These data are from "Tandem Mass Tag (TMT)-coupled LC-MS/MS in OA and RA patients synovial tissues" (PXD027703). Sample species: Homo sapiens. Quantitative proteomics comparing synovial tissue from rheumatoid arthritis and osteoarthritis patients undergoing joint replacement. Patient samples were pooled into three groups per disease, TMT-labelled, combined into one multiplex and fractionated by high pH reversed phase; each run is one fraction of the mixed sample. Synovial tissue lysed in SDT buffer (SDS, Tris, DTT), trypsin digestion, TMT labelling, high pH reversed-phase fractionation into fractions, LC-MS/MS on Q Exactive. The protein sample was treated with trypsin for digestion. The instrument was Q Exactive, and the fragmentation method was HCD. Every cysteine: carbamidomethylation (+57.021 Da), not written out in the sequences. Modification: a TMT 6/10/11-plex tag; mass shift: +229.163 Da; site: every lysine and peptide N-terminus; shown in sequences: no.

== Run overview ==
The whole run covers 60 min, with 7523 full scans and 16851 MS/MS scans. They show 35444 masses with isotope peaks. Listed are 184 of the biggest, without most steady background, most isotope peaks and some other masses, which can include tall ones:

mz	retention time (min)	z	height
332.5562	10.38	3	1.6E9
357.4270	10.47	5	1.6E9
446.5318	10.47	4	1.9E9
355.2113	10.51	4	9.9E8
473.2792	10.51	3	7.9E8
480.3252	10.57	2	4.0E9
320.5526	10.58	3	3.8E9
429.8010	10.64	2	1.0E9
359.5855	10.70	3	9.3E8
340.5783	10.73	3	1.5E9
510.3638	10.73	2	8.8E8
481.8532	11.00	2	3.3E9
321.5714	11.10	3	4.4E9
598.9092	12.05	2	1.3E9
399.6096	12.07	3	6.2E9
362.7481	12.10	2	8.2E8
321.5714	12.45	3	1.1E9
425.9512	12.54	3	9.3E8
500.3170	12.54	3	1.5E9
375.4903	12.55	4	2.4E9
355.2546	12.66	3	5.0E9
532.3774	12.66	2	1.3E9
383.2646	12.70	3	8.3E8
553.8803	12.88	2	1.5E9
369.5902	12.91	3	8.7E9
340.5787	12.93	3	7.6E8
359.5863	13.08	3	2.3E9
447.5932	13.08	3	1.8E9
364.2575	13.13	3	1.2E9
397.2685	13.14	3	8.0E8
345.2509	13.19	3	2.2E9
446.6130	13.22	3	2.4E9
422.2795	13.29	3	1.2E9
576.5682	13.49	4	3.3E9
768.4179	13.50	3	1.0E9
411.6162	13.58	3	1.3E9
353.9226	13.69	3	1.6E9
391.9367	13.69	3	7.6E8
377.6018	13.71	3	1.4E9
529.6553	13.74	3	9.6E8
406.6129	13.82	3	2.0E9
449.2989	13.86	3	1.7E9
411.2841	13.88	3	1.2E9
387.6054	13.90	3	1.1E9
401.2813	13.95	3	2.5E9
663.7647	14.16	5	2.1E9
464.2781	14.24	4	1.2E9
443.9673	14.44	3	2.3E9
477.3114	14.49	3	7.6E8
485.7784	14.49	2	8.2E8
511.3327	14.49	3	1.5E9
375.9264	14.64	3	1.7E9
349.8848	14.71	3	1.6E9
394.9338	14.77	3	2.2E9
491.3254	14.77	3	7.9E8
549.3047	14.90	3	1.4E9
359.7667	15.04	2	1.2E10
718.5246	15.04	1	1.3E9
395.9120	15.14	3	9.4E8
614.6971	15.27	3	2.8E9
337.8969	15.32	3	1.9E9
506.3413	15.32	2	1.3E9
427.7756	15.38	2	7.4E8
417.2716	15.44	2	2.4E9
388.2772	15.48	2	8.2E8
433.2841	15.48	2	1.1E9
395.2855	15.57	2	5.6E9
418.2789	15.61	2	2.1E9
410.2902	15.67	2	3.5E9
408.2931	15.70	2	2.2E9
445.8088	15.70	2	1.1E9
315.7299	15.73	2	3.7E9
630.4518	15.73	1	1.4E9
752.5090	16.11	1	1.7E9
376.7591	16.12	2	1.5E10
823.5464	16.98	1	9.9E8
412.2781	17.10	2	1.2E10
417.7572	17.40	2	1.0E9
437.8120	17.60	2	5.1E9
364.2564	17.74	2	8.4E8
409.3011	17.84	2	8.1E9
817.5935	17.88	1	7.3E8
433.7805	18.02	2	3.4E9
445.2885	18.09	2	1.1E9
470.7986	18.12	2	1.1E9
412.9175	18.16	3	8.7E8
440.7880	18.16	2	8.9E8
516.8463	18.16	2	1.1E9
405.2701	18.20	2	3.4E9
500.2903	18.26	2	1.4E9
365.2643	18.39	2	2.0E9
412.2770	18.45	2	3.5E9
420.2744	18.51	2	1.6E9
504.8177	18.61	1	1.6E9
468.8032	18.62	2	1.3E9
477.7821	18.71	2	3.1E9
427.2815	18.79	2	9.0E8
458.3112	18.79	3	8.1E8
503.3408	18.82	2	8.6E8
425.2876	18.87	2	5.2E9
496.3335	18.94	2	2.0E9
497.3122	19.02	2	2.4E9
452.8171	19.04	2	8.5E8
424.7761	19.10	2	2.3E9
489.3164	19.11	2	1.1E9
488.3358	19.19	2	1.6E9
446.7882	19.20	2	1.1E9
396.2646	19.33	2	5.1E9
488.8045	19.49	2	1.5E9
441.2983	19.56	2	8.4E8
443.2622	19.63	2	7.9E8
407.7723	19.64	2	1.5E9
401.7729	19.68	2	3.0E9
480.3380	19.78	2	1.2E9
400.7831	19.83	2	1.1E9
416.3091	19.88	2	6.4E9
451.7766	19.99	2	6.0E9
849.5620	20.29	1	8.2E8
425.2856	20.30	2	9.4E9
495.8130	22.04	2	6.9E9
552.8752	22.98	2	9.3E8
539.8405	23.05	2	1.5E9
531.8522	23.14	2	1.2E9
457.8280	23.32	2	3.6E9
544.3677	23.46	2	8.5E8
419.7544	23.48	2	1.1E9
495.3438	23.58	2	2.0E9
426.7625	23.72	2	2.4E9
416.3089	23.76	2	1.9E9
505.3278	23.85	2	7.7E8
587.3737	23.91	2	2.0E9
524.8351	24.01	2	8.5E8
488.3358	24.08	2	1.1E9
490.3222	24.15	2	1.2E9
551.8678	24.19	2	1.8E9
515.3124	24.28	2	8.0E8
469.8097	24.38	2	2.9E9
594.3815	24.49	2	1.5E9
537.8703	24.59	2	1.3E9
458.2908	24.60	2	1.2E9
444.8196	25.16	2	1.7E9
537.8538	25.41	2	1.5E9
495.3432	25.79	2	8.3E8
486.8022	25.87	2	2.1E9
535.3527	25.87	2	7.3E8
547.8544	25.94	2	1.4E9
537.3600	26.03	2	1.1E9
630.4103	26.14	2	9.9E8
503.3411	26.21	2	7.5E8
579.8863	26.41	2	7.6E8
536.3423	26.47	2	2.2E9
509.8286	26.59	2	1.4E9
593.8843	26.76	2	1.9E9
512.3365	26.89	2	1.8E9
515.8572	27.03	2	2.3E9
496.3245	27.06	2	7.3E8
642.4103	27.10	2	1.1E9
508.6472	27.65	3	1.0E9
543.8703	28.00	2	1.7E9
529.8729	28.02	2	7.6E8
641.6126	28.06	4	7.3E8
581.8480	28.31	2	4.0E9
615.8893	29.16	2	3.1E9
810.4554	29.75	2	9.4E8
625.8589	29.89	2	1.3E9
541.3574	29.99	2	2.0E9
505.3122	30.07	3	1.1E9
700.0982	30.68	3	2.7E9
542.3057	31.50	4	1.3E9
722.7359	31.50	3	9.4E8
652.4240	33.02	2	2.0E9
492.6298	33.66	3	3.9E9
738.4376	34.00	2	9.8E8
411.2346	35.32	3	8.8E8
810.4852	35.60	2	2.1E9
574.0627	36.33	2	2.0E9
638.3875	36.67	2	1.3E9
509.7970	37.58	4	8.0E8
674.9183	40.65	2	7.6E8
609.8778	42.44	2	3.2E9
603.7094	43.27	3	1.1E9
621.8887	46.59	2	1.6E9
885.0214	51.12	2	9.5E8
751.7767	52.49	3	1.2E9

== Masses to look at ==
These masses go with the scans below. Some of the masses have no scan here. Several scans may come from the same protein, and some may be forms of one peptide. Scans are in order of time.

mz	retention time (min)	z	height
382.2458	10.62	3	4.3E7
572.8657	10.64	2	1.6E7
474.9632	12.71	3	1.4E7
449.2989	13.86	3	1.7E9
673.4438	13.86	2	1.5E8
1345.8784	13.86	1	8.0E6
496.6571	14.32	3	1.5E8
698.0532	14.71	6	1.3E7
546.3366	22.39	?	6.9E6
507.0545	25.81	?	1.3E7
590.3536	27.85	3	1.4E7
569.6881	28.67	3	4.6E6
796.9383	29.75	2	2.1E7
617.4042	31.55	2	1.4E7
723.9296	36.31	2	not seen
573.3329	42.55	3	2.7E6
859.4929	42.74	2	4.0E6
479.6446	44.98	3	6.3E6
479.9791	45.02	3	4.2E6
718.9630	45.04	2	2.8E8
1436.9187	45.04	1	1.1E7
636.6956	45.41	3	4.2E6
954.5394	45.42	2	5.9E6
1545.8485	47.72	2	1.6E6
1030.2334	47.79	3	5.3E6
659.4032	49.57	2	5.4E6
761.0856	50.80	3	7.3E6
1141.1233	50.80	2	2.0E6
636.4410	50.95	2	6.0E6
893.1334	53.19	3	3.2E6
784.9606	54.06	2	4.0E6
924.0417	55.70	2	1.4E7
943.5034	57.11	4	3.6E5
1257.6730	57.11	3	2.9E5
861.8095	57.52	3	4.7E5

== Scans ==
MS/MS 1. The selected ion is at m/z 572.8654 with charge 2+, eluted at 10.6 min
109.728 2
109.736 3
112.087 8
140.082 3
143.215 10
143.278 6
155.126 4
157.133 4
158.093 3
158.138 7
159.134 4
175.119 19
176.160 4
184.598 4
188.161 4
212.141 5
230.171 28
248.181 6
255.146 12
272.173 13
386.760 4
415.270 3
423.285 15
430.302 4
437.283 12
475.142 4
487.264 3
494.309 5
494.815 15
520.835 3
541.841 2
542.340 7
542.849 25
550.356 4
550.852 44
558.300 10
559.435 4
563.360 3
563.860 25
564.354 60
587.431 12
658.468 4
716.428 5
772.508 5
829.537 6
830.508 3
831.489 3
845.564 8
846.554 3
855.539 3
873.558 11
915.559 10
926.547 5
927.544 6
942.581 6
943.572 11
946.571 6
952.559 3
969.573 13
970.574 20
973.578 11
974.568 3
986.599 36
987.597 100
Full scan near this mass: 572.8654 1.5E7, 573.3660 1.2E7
Peptide call: KAGGTPR
Confidence: 0.90
Peak assignments: immonium R-NH3 112.087, y1-NH3 158.093, y1 175.119, whole tag 230.171, y2-NH3 255.146, y2 272.173, b4++ 386.760, b5++ 437.283, y5 487.264, y6 558.300, a1 559.435, p-H2O++ 563.860, p-NH3++ 564.354, b1 587.431, b2 658.468, b4 772.508, a5 845.564, b5 873.558

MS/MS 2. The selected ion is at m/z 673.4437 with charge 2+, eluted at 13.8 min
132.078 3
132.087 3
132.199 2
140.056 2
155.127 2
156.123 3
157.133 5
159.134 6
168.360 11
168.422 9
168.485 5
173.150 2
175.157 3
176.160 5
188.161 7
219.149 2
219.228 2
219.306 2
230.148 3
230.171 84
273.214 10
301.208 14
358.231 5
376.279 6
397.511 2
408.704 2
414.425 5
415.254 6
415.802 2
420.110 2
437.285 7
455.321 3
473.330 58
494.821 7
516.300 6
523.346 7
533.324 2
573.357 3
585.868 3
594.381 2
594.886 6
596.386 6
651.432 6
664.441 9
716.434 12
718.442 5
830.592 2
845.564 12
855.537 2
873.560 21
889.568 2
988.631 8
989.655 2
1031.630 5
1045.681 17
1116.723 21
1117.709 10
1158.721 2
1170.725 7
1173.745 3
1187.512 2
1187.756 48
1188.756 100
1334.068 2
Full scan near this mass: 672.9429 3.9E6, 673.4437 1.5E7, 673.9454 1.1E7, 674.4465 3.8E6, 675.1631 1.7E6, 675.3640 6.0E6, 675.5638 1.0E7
Peptide call: AGGTKPK
Confidence: 0.99
Peak assignments: whole tag 230.171, a1 273.214, b1 301.208, b2 358.231, y1 376.279, b3 415.254, b5++ 437.285, y2-H2O 455.321, y2 473.330, b4 516.300, y6++ 523.346, int(GGTK) 573.357, p-H2O++ 664.441, y3 830.592, a5 845.564, b5 873.560, y6 1045.681

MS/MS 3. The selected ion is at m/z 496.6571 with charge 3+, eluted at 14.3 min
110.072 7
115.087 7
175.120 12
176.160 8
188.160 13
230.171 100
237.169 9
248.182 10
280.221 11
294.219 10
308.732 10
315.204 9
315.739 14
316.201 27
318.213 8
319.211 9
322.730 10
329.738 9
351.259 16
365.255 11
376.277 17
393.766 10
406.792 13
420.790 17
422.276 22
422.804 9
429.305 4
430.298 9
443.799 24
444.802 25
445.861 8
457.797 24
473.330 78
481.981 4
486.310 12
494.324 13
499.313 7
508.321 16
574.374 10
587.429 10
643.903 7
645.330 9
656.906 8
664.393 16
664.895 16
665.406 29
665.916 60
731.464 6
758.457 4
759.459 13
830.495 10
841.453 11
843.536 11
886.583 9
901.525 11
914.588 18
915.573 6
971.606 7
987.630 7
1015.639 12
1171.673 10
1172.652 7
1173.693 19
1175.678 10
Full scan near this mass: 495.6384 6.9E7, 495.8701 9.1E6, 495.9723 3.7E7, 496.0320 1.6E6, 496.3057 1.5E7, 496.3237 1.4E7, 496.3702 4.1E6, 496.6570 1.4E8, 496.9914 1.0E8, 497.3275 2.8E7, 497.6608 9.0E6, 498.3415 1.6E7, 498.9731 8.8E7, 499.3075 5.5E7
Peptide call: KAAGGATPK
Confidence: 0.99
Peak assignments: whole tag 230.171, y2++ 237.169, b1++ 294.219, b2++ 329.738, b3++ 365.255, y1 376.277, b4++ 393.766, b5++ 422.276, b6++ 457.797, y2 473.330, b7-H2O++ 499.313, b7++ 508.321, y3 574.374, b1 587.429, y6 759.459, y7 830.495, y8 901.525, b6 914.588, b7 1015.639

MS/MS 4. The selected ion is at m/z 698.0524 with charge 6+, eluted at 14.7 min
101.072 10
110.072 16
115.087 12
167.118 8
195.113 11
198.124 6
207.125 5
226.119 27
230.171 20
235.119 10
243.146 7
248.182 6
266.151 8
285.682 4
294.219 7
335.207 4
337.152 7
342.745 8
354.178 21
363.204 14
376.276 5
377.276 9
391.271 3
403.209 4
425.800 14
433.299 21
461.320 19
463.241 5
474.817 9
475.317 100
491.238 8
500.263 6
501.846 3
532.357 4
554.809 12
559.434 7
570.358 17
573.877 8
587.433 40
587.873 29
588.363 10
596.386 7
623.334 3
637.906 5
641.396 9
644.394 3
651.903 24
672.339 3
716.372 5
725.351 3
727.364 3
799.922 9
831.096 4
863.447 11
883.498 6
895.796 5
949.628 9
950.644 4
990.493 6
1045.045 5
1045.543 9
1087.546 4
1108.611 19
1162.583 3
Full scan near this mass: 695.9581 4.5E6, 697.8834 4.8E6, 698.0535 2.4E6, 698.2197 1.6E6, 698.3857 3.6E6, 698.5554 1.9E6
Peptide call: KPPPAPQQPPPPPAPHPQQHPQQHPQNQAHGK at M+2
Confidence: 0.85
Other candidates: KPPPAPQQPPPPPAPHPQQ[Deamidated]HPQQHPQNQAHGK at M+1 0.05; KPPPAPQQPPPPPAPHPQ[Deamidated]QHPQQHPQNQAHGK at M+1 0.05
Deamidation and a 13C precursor both add about 1 Da.
Peak assignments (first sequence): immonium Q 101.072, immonium H 110.072, int(PP-CO) 167.118, int(PP) 195.113, int(PQ-CO) 198.124, int(PH-CO) 207.125, int(PQ) 226.119, whole tag 230.171, int(PH) 235.119, int(PPA) 266.151, y3++ 285.682, b1++ 294.219, b2++ 342.745, int(PQQ) 354.178, int(PPPA) 363.204, y1 376.276, b3++ 391.271, int(PAPH) 403.209, y2 433.299, b5++ 475.317, int(HPQQ) 491.238, int(PPAPH) 500.263, y8++ 554.809, a1 559.434, y3 570.358, b1 587.433, b7++ 587.873, y9++ 623.334, y4 641.396, b8++ 651.903, int(PHPQQH) 725.351, y12++ 799.922, y20+++ 831.096, y21+++ 863.447, y6 883.498, y22+++ 895.796, b5 949.628, y16++ 1045.045, y16++ 13C 1045.543, y8 1108.611

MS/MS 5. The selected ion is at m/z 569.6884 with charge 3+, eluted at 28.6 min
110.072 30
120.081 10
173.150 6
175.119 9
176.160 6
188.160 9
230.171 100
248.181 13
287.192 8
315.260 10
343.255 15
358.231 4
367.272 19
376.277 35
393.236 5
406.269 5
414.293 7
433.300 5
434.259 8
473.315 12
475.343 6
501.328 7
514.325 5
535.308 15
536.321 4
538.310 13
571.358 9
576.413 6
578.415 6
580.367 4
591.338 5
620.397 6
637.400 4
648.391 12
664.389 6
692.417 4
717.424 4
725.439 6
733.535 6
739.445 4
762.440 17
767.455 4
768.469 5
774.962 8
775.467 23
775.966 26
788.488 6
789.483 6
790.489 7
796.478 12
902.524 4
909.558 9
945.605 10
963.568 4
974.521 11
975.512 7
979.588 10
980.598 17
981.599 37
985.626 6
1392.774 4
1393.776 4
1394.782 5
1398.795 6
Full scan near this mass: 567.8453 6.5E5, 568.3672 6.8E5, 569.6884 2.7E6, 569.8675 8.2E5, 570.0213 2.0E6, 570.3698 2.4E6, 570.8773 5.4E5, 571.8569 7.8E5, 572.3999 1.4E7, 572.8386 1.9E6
Peptide call: GFTLNPDKK
Confidence: 0.99
Peak assignments: immonium F 120.081, whole tag 230.171, b1 287.192, y2++ 367.272, y1 376.277, a2 406.269, b2 434.259, y4++ 473.315, b3 535.308, a4 620.397, y7++ 637.400, b4 648.391, y2 733.535, b5 762.440, y4 945.605, b7 974.521

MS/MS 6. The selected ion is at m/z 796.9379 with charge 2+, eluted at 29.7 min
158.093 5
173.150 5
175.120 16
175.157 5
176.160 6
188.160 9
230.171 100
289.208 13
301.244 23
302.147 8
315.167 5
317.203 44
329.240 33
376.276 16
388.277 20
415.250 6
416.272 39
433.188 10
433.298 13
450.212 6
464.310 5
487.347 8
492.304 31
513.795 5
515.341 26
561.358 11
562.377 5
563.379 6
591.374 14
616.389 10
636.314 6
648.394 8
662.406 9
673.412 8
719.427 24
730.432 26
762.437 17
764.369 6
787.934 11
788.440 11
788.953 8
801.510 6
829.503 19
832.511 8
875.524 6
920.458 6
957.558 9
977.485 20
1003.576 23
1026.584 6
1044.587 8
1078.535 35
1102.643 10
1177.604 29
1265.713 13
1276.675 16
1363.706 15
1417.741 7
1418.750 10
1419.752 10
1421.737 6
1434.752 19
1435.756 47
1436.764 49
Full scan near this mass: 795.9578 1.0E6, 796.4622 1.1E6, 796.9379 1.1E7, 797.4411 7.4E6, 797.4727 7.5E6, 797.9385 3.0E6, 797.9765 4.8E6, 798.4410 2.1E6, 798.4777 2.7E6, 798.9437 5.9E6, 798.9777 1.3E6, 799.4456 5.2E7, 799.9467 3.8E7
Peptide call: SVVTGGVQSVMGSR
Confidence: 0.99
Peak assignments: y1-NH3 158.093, y1 175.120, whole tag 230.171, a1 289.208, y3-NH3 302.147, int(VQS) 315.167, b1 317.203, a2 388.277, b2 416.272, y4-NH3 433.188, y4 450.212, a3 487.347, b3 515.341, b4 616.389, y6 636.314, b5 673.412, b6 730.432, y7 764.369, p-H2O++ 787.934, p-H2O++ 13C 788.440, a7 801.510, b7 829.503, y9 920.458, b8 957.558, y10 977.485, b9-H2O 1026.584, b9 1044.587, y11 1078.535, y12 1177.604, y13 1276.675, b13 1418.750, b13 13C 1419.752

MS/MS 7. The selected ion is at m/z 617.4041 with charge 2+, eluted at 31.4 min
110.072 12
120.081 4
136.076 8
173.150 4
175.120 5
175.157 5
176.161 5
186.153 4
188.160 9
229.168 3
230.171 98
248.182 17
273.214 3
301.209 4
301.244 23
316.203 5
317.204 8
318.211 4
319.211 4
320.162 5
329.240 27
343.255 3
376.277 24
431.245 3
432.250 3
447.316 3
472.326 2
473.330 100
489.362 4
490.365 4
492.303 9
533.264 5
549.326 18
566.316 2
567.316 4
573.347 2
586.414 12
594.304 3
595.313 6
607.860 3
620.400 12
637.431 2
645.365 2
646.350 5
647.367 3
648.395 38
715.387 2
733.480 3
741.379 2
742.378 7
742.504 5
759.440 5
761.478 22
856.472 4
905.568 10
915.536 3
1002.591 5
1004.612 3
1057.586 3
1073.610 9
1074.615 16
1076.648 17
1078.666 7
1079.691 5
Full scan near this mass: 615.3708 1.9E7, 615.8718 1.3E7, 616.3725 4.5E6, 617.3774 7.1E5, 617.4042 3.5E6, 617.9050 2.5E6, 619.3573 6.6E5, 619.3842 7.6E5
Peptide call: VYGVIPK
Confidence: 0.99
Peak assignments: immonium Y 136.076, whole tag 230.171, a1 301.244, int(YGV) 320.162, b1 329.240, y1 376.277, y2 473.330, b2 492.303, b3 549.326, y3 586.414, a4 620.400, b4 648.395, a5 733.480, y5 742.504, b5 761.478, y6 905.568

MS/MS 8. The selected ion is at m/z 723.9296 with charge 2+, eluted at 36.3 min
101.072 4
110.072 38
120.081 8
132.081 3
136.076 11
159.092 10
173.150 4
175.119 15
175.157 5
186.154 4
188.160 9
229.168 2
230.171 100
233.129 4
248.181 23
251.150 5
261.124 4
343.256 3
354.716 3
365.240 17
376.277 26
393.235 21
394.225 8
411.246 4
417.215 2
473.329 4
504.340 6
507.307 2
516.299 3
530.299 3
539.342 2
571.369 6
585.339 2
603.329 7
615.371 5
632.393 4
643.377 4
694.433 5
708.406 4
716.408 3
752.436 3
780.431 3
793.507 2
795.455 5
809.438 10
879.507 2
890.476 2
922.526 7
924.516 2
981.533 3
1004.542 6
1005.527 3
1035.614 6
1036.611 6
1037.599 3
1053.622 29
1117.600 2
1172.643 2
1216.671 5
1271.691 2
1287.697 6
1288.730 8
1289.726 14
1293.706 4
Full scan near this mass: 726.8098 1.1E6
Peptide call: YPYVGILHVR at M+1
Confidence: 0.99
Peak assignments: immonium H 110.072, immonium Y 136.076, y1 175.119, whole tag 230.171, a1 365.240, b1 393.235, y3-NH3 394.225, y3 411.246, int(PYVG) 417.215, y4-NH3 507.307, int(PYVGI) 530.299, y6 694.433, y7 793.507, b5 809.438, b6 922.526, b7 1035.614, b7 13C 1036.611, y9 1053.622

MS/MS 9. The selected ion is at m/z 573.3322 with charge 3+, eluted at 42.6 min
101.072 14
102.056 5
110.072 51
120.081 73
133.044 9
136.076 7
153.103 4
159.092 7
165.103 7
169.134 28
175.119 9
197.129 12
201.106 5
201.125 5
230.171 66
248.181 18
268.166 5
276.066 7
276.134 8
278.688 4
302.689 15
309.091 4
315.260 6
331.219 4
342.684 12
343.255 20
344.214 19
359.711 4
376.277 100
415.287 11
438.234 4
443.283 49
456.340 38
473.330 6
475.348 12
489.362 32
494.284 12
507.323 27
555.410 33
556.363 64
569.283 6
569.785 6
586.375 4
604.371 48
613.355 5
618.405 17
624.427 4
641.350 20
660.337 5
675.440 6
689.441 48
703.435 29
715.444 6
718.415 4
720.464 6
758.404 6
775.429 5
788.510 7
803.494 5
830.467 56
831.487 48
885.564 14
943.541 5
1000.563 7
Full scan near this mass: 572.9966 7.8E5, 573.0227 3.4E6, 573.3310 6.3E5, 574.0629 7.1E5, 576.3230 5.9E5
Peptide call: LLVCDLGNPMK
Confidence: 0.99
Peak assignments: immonium C(cam) 133.044, whole tag 230.171, y3++ 302.689, a1 315.260, b1 343.255, y4++ 359.711, y1 376.277, b2 456.340, y2 507.323, b3 555.410, y3 604.371, b4 715.444, y4 718.415, y5-NH3 758.404, y5 775.429, b5 830.467, b6 943.541, b7 1000.563

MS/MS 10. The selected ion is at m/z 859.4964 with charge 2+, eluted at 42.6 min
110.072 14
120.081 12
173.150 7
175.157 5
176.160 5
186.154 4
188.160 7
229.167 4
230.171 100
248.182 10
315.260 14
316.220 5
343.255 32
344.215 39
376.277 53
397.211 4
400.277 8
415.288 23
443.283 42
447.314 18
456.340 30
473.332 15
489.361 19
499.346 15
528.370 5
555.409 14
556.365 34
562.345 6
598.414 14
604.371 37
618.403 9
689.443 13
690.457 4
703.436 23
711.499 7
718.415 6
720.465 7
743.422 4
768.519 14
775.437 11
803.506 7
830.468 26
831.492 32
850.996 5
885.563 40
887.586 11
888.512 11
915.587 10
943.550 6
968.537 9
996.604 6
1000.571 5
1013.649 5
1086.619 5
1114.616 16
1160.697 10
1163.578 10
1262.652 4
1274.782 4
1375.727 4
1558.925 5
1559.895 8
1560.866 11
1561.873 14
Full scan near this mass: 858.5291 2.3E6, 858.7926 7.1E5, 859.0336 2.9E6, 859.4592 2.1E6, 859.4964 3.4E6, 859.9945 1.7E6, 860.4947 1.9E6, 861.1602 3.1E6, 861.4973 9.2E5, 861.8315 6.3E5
The same neutral mass as scan 9, in a different charge state and at about the same time. Shared peaks include scan 9's b3, b5, b6, b7, y1, y3, y4 and y5.
Peptide call: LLVCDLGNPMK
Confidence: 0.99
Peak assignments: whole tag 230.171, a1 315.260, b1 343.255, y1 376.277, b2 456.340, b3 555.409, y3 604.371, y4 718.415, y5 775.437, b5 830.468, y6 888.512, b6 943.550, b7 1000.571, a8 1086.619, b8 1114.616, y8 1163.578, y9 1262.652, y10 1375.727

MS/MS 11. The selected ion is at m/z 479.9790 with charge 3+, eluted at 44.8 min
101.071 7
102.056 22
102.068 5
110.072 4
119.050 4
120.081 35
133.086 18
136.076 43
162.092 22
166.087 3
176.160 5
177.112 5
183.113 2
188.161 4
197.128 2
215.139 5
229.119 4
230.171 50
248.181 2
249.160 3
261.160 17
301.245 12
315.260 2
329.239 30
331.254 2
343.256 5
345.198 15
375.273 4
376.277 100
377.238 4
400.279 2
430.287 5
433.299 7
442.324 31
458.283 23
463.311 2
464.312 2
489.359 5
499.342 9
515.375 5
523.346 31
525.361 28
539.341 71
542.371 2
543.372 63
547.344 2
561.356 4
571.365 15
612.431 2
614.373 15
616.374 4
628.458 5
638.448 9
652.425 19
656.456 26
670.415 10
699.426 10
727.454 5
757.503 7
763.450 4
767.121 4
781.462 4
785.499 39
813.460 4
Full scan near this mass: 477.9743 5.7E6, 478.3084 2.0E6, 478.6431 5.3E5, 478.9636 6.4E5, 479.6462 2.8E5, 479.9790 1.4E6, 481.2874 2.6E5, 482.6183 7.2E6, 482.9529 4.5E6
Peptide call: VLTLELYK at M+1
Confidence: 0.99
Peak assignments: immonium E 102.056, immonium Y 136.076, int(LT-H2O) 197.128, int(LT) 215.139, whole tag 230.171, a1 301.245, b1 329.239, y1 376.277, b2 442.324, a3 515.375, b3-H2O 525.361, y2 539.341, b3 543.372, a4 628.458, b4-H2O 638.448, y3 652.425, b4 656.456, a5 757.503, y4-H2O 763.450, y4 781.462, b5 785.499

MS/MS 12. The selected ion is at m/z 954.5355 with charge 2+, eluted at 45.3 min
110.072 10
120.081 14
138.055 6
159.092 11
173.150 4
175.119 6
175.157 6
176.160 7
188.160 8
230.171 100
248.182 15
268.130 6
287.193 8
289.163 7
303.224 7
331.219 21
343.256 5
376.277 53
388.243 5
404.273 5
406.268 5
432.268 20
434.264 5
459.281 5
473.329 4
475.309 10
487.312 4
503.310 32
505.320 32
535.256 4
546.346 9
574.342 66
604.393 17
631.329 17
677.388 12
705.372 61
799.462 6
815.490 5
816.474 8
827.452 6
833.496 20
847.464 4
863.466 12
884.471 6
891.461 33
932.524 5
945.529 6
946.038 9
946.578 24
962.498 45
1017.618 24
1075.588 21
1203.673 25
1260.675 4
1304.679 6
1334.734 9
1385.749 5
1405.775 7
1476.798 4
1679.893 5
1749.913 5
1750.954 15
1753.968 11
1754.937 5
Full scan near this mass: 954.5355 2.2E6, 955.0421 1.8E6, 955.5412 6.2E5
Peptide call: TTAAMWALQTVEK
Confidence: 0.90
Peak assignments: immonium W 159.092, whole tag 230.171, a1 303.224, b1 331.219, y1 376.277, a2 404.273, b2 432.268, a3 475.309, y2-H2O 487.312, b3 503.310, y2 505.320, a4 546.346, b4 574.342, y3 604.393, a5 677.388, b5 705.372, y5-H2O 815.490, y5-NH3 816.474, y5 833.496, a6 863.466, b6 891.461, p-H2O++ 945.529, p-NH3++ 946.038, y6 946.578, b7 962.498, y7 1017.618, b8 1075.588, b10 1304.679, y9 1334.734, b11-H2O 1385.749, y10 1405.775, y11 1476.798

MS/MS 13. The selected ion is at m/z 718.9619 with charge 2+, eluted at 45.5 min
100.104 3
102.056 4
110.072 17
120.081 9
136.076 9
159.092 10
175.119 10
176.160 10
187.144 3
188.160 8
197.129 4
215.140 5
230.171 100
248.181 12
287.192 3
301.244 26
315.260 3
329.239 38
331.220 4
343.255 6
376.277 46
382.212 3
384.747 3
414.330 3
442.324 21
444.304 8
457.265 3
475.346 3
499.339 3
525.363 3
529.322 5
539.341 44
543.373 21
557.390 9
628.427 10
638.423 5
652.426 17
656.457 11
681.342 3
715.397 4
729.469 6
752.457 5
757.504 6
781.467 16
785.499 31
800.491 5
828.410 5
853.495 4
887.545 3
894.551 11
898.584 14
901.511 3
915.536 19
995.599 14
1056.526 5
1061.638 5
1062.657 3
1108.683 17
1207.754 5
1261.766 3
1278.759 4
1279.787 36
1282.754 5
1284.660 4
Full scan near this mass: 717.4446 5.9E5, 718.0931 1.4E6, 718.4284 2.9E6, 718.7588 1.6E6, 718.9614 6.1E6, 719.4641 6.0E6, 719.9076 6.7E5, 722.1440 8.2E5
Peptide call: VLTLELYK
Confidence: 0.99
Peak assignments: immonium E 102.056, immonium Y 136.076, int(LT-CO) 187.144, int(LT-H2O) 197.129, int(LT) 215.140, whole tag 230.171, a1 301.244, b1 329.239, y1 376.277, a2 414.330, b2 442.324, int(LTLE) 457.265, b3-H2O 525.363, y2 539.341, b3 543.373, y3 652.426, b4 656.457, a5 757.504, y4 781.467, b5 785.499, y5 894.551, b6 898.584, y6 995.599, b7 1061.638, y7 1108.683

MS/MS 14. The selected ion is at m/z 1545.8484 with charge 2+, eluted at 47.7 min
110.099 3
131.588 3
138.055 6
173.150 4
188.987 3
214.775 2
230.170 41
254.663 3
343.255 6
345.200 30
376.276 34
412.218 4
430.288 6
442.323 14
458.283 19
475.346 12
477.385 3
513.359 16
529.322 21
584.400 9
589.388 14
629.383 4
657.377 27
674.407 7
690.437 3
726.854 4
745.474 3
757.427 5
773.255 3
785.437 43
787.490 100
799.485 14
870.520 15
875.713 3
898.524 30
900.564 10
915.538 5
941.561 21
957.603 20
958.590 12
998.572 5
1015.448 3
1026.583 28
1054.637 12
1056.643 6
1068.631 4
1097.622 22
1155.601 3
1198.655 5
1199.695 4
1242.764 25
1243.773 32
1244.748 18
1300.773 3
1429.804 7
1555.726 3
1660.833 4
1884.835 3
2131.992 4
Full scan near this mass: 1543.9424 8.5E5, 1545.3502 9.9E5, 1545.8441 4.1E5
Peptide call: DIAQQLQATCTSLGSSIQGLPTNVK at M+2
Confidence: 0.99
Peak assignments: whole tag 230.170, b1 345.200, y1 376.276, int(PTNV) 412.218, a2 430.288, b2 458.283, y2 475.346, b3 529.322, y3 589.388, a4 629.383, b4 657.377, y4 690.437, b5 785.437, y5 787.490, b6 898.524, y6 900.564, y7 957.603, b7 1026.583, y8-NH3 1068.631, b8 1097.622, b9 1198.655

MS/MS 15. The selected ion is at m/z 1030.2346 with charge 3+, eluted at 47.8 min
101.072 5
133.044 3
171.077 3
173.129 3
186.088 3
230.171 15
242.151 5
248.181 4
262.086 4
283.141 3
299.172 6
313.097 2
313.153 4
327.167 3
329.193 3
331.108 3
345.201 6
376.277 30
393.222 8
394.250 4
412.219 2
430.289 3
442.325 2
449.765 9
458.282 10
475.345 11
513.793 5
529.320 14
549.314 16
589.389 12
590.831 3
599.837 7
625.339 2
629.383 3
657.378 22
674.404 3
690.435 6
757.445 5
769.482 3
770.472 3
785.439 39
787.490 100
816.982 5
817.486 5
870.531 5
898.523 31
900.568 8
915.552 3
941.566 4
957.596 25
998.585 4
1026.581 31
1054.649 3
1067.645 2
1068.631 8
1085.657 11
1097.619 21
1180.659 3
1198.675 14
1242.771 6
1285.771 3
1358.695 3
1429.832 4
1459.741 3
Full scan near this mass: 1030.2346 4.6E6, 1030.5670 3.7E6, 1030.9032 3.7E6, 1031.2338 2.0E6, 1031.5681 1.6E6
Peptide call: DIAQQLQATCTSLGSSIQGLPTNVK
Confidence: 0.99
Peak assignments: immonium Q 101.072, immonium C(cam) 133.044, int(QG) 186.088, whole tag 230.171, int(QL) 242.151, int(TC) 262.086, int(IQG) 299.172, int(PTN) 313.153, b1 345.201, y1 376.277, y5++ 394.250, int(PTNV) 412.219, a2 430.289, b2 458.282, y2 475.345, b3 529.320, y3 589.389, a4 629.383, b4 657.378, y4 690.435, a5 757.445, y5-H2O 769.482, b5 785.439, y5 787.490, a6 870.531, b6 898.523, y6 900.568, y7 957.596, a7 998.585, b7 1026.581, y8-H2O 1067.645, y8-NH3 1068.631, y8 1085.657, b8 1097.619, b9-H2O 1180.659, b9 1198.675, y10 1285.771, b10 1358.695, y12 1429.832, b11 1459.741

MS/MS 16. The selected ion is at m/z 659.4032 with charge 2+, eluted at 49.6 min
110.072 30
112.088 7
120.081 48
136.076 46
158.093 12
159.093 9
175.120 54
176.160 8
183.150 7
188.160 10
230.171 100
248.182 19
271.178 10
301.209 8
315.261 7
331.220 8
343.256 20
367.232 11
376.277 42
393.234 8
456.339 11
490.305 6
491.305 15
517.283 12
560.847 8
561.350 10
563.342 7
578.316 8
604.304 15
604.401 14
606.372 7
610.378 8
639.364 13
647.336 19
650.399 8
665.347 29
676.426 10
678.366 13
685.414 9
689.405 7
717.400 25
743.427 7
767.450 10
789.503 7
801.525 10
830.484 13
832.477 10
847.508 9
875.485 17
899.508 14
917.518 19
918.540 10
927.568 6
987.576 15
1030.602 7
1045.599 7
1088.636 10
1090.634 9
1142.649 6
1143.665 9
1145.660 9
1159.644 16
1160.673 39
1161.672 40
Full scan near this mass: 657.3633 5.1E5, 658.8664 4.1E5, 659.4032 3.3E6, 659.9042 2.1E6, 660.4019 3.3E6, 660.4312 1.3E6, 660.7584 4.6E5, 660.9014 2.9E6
Peptide call: TGESILSLLR
Confidence: 0.99
Peak assignments: immonium R-NH3 112.088, y1-NH3 158.093, y1 175.120, whole tag 230.171, y2-NH3 271.178, y5++ 301.209, b1 331.220, b3 517.283, b4 604.304, p-H2O++ 650.399, a5 689.405, b5 717.400, y7 801.525, b6 830.484, b7-H2O 899.508, b7 917.518, y9 987.576, b8 1030.602

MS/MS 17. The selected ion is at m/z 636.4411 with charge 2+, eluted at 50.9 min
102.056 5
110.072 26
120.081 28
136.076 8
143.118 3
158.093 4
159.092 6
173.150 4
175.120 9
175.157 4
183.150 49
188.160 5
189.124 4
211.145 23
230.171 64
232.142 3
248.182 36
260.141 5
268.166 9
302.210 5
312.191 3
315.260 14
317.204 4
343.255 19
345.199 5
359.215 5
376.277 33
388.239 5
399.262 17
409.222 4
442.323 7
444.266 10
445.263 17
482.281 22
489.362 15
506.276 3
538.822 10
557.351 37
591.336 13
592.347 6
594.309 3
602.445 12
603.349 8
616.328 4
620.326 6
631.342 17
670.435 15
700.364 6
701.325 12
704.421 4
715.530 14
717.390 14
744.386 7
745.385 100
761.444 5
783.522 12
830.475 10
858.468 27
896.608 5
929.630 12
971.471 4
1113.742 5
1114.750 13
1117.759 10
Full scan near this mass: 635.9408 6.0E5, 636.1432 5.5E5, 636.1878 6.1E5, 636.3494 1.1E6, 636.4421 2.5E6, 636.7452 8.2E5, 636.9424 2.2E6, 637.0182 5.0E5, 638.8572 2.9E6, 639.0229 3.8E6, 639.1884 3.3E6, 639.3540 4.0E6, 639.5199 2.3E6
Peptide call: IVDILLK
Confidence: 0.99
Peak assignments: whole tag 230.171, a1 315.260, b1 343.255, y1 376.277, b2 442.323, y2 489.362, b3 557.351, y3 602.445, b4 670.435, y4 715.530, b5 783.522, b6 896.608, y6 929.630

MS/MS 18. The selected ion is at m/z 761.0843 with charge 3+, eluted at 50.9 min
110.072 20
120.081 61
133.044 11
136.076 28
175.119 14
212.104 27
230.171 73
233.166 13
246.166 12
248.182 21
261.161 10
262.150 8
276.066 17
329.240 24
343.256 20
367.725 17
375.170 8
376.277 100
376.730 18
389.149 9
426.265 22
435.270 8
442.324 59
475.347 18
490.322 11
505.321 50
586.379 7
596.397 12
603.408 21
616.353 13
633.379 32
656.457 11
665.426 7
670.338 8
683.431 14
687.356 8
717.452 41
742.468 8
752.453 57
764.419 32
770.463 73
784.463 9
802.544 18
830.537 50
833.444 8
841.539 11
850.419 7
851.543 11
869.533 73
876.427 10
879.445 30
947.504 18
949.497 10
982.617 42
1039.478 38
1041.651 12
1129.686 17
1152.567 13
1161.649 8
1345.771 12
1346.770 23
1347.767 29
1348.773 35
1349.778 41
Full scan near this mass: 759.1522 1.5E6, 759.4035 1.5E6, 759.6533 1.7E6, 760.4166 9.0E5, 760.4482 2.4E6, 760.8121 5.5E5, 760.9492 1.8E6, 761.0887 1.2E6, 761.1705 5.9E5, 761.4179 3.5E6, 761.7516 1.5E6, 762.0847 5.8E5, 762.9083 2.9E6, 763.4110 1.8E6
Peptide call: VLPGSSVLFLCDMQEK
Confidence: 0.99
Peak assignments: immonium F 120.081, immonium C(cam) 133.044, whole tag 230.171, int(LF-CO) 233.166, int(LF) 261.161, int(CD) 276.066, b1 329.240, y1 376.277, int(LCD) 389.149, b2 442.324, y2 505.321, b4 596.397, y3-NH3 616.353, y3 633.379, b5-H2O 665.426, b5 683.431, a6 742.468, b6-H2O 752.453, y4 764.419, b6 770.463, a7 841.539, b7 869.533, y5 879.445, b8 982.617, y6 1039.478, b9 1129.686, y7 1152.567

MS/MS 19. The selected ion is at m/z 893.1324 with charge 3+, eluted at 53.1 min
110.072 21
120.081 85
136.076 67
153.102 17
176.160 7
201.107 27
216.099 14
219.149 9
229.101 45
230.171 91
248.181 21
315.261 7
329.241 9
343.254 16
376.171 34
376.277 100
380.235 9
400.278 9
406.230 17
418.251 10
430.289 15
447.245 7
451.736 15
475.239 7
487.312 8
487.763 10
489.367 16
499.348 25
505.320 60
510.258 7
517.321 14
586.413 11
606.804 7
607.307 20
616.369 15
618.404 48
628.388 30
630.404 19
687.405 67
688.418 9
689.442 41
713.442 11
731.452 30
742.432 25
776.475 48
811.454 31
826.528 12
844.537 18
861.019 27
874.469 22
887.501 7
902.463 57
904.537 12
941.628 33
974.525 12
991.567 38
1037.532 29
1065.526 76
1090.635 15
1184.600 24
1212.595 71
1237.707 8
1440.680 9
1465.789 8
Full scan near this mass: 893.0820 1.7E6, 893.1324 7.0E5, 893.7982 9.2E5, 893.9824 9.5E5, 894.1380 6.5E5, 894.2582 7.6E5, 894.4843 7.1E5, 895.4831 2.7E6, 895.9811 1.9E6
Peptide call: LGVENCYFPMFVSQSALEK
Confidence: 0.99
Peak assignments: immonium F 120.081, immonium Y 136.076, int(PM-CO) 201.107, int(SQ) 216.099, int(PM) 229.101, whole tag 230.171, a1 315.261, b1 343.254, int(FPM) 376.171, y1 376.277, b2 400.278, int(PMFV) 475.239, y2-H2O 487.312, b3 499.348, y2 505.320, y3 618.404, b4 628.388, y4 689.442, b5 742.432, y5 776.475, a6 874.469, y6-NH3 887.501, b6 902.463, y6 904.537, y7 991.567, a7 1037.532, b7 1065.526, y8 1090.635, a8 1184.600, b8 1212.595, y9 1237.707, b10 1440.680, y11 1465.789

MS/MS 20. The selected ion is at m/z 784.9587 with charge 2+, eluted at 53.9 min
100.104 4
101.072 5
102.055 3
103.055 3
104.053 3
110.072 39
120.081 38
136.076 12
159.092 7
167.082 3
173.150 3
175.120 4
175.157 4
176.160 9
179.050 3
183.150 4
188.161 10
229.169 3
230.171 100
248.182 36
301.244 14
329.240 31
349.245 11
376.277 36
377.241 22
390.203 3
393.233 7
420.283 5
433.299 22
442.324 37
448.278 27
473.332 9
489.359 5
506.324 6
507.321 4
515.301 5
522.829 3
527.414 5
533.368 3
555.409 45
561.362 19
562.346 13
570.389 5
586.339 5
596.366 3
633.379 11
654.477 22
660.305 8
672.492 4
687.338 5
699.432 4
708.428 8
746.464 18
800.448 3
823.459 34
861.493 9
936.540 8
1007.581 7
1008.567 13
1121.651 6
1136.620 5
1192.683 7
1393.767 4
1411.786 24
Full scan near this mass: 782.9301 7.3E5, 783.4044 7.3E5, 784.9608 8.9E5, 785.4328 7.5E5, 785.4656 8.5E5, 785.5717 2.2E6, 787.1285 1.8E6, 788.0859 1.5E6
Peptide call: FALFDLAEGK
Confidence: 0.99
Peak assignments: immonium E 102.055, immonium F 120.081, whole tag 230.171, a1 349.245, y1 376.277, b1 377.241, a2 420.283, y2 433.299, b2 448.278, a3 533.368, b3 561.362, y3 562.346, y4 633.379, b4 708.428, y5 746.464, b5 823.459, y6 861.493, b6 936.540, b7 1007.581, y7 1008.567, y8 1121.651, b8 1136.620, y9 1192.683

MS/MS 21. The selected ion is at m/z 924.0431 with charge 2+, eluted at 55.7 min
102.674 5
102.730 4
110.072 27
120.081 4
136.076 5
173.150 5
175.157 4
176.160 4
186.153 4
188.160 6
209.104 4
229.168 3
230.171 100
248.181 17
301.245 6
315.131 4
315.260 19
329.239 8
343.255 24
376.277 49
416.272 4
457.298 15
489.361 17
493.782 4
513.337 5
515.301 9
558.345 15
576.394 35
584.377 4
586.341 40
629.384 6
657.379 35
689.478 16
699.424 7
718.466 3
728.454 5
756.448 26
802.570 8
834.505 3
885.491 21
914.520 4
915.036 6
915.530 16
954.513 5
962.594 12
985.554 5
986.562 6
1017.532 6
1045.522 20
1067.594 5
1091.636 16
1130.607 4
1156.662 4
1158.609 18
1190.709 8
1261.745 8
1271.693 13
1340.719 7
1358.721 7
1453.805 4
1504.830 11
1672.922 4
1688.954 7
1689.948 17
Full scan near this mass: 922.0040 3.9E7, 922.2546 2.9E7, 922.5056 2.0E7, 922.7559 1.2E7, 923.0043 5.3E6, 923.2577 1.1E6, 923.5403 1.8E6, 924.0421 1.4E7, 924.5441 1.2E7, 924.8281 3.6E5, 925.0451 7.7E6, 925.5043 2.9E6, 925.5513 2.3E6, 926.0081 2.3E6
Peptide call: INEAVECLLSLK
Confidence: 0.99
Peak assignments: whole tag 230.171, int(NEA) 315.131, a1 315.260, b1 343.255, y1 376.277, b2 457.298, y2 489.361, a3 558.345, y3 576.394, b3 586.341, a4 629.384, b4 657.379, y4 689.478, a5 728.454, b5 756.448, y5 802.570, b6 885.491, p-H2O++ 915.036, p-NH3++ 915.530, y6 962.594, a7 1017.532, b7 1045.522, y7 1091.636, a8 1130.607, b8 1158.609, y8 1190.709, y9 1261.745, b9 1271.693, b10-H2O 1340.719, b10 1358.721, b11-H2O 1453.805, y11 1504.830

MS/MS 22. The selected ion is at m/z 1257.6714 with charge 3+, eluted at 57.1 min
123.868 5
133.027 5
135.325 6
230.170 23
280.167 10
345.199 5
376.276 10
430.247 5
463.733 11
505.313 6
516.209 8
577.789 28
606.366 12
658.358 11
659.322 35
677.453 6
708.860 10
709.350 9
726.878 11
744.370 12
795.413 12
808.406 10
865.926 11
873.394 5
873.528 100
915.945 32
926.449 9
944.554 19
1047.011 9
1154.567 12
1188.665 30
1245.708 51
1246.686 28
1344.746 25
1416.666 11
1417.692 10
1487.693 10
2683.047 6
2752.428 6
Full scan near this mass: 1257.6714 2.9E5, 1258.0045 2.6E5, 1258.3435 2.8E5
Peptide call: EALDHMVEYVAQNTPVTWLVGPFAPGITEK
Confidence: 0.99
Peak assignments: whole tag 230.170, y1 376.276, b2 430.247, b6++ 463.733, y2 505.313, b8++ 577.789, y3 606.366, b4 658.358, b9++ 659.322, b10++ 708.860, b11++ 744.370, b5 795.413, b12++ 808.406, y6 873.528, b14++ 915.945, b6 926.449, y7 944.554, b8 1154.567, y9 1188.665, y10 1245.708, y11 1344.746

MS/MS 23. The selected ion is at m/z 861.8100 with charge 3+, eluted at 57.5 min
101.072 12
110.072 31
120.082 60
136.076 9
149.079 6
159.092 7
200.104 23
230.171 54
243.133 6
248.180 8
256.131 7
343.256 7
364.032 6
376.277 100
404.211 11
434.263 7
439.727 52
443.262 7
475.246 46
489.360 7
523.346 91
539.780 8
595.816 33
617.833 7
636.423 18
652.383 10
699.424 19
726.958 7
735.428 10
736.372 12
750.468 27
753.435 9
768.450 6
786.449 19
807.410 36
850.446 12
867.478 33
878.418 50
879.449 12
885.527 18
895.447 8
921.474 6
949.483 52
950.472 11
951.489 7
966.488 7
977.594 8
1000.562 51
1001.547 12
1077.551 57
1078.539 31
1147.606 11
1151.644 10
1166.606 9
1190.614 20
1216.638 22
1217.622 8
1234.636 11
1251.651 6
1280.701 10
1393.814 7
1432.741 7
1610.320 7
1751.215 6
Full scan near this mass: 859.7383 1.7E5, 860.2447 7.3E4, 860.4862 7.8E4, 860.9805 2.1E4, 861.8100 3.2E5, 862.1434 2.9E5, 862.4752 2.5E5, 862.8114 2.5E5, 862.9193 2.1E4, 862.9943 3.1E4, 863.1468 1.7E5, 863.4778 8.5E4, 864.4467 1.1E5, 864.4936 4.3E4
Peptide call: TFEEAAAQLLESSVQNLFK
Confidence: 0.99
Peak assignments: immonium Q 101.072, immonium F 120.082, int(AQ) 200.104, whole tag 230.171, int(LE) 243.133, y1 376.277, y2 523.346, y3 636.423, b4 736.372, y4 750.468, b5 807.410, b7 949.483, y6 977.594, b8 1077.551, y8 1151.644, b9 1190.614, y9 1280.701, y10 1393.814, b11 1432.741

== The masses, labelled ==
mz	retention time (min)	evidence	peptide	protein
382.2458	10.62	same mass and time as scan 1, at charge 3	KAGGTPR	H1-2
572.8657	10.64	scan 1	KAGGTPR	H1-2
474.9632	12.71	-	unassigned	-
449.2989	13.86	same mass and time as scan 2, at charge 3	AGGTKPK	H1-2
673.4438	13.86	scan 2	AGGTKPK	H1-2
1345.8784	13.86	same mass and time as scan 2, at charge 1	AGGTKPK	H1-2
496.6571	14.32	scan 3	KAAGGATPK	H1-2
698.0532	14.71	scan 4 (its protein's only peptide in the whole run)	KPPPAPQQPPPPPAPHPQQHPQQHPQNQAHGK at M+2	CKAP4 (rests on one peptide)
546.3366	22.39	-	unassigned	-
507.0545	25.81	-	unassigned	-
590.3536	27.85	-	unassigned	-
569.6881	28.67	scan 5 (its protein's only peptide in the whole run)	GFTLNPDKK	MATN2 (rests on one peptide)
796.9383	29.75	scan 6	SVVTGGVQSVMGSR	PLIN3
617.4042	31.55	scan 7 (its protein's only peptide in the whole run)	VYGVIPK	RNASET2 (rests on one peptide)
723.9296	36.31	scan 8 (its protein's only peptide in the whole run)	YPYVGILHVR at M+1	LEMD2 (rests on one peptide)
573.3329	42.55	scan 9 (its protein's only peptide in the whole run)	LLVCDLGNPMK	ITGA5 (rests on one peptide)
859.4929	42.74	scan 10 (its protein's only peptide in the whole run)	LLVCDLGNPMK	ITGA5 (rests on one peptide)
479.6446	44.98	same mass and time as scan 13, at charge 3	VLTLELYK	CKM
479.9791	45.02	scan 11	VLTLELYK at M+1	CKM
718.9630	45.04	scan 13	VLTLELYK	CKM
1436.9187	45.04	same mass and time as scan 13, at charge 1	VLTLELYK	CKM
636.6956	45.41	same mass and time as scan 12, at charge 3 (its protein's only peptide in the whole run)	TTAAMWALQTVEK	TMEM205 (rests on one peptide)
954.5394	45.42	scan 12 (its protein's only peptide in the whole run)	TTAAMWALQTVEK	TMEM205 (rests on one peptide)
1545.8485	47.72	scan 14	DIAQQLQATCTSLGSSIQGLPTNVK at M+2	PLIN3
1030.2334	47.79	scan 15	DIAQQLQATCTSLGSSIQGLPTNVK	PLIN3
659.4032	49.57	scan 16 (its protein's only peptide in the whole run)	TGESILSLLR	ALG3 (rests on one peptide)
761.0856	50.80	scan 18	VLPGSSVLFLCDMQEK	ISOC2
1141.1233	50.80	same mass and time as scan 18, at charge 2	VLPGSSVLFLCDMQEK	ISOC2
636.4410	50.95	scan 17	IVDILLK	VPS8
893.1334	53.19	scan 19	LGVENCYFPMFVSQSALEK	EPRS1
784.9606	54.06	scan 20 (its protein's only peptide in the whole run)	FALFDLAEGK	MYOM1 (rests on one peptide)
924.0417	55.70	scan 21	INEAVECLLSLK	EPRS1
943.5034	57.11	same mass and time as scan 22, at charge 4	EALDHMVEYVAQNTPVTWLVGPFAPGITEK	PLIN3
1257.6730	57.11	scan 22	EALDHMVEYVAQNTPVTWLVGPFAPGITEK	PLIN3
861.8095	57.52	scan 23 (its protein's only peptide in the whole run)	TFEEAAAQLLESSVQNLFK	GTF3C4 (rests on one peptide)

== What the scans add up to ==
- Scans 1, 2 and 3: 3 peptides of Histone H1.2 (H1-2, P16403). These scans cover residues 27-33, 123-129 and 140-148 of its 213 residues.
- Scans 6, 14, 15 and 22: 3 peptides of Perilipin-3 (PLIN3, O60664). These scans cover residues 167-180, 332-356 and 399-428 of its 434 residues.
- Scans 19 and 21: 2 peptides of Bifunctional glutamate/proline--tRNA ligase (EPRS1, P07814). These scans cover residues 850-861 and 1071-1089 of its 1512 residues.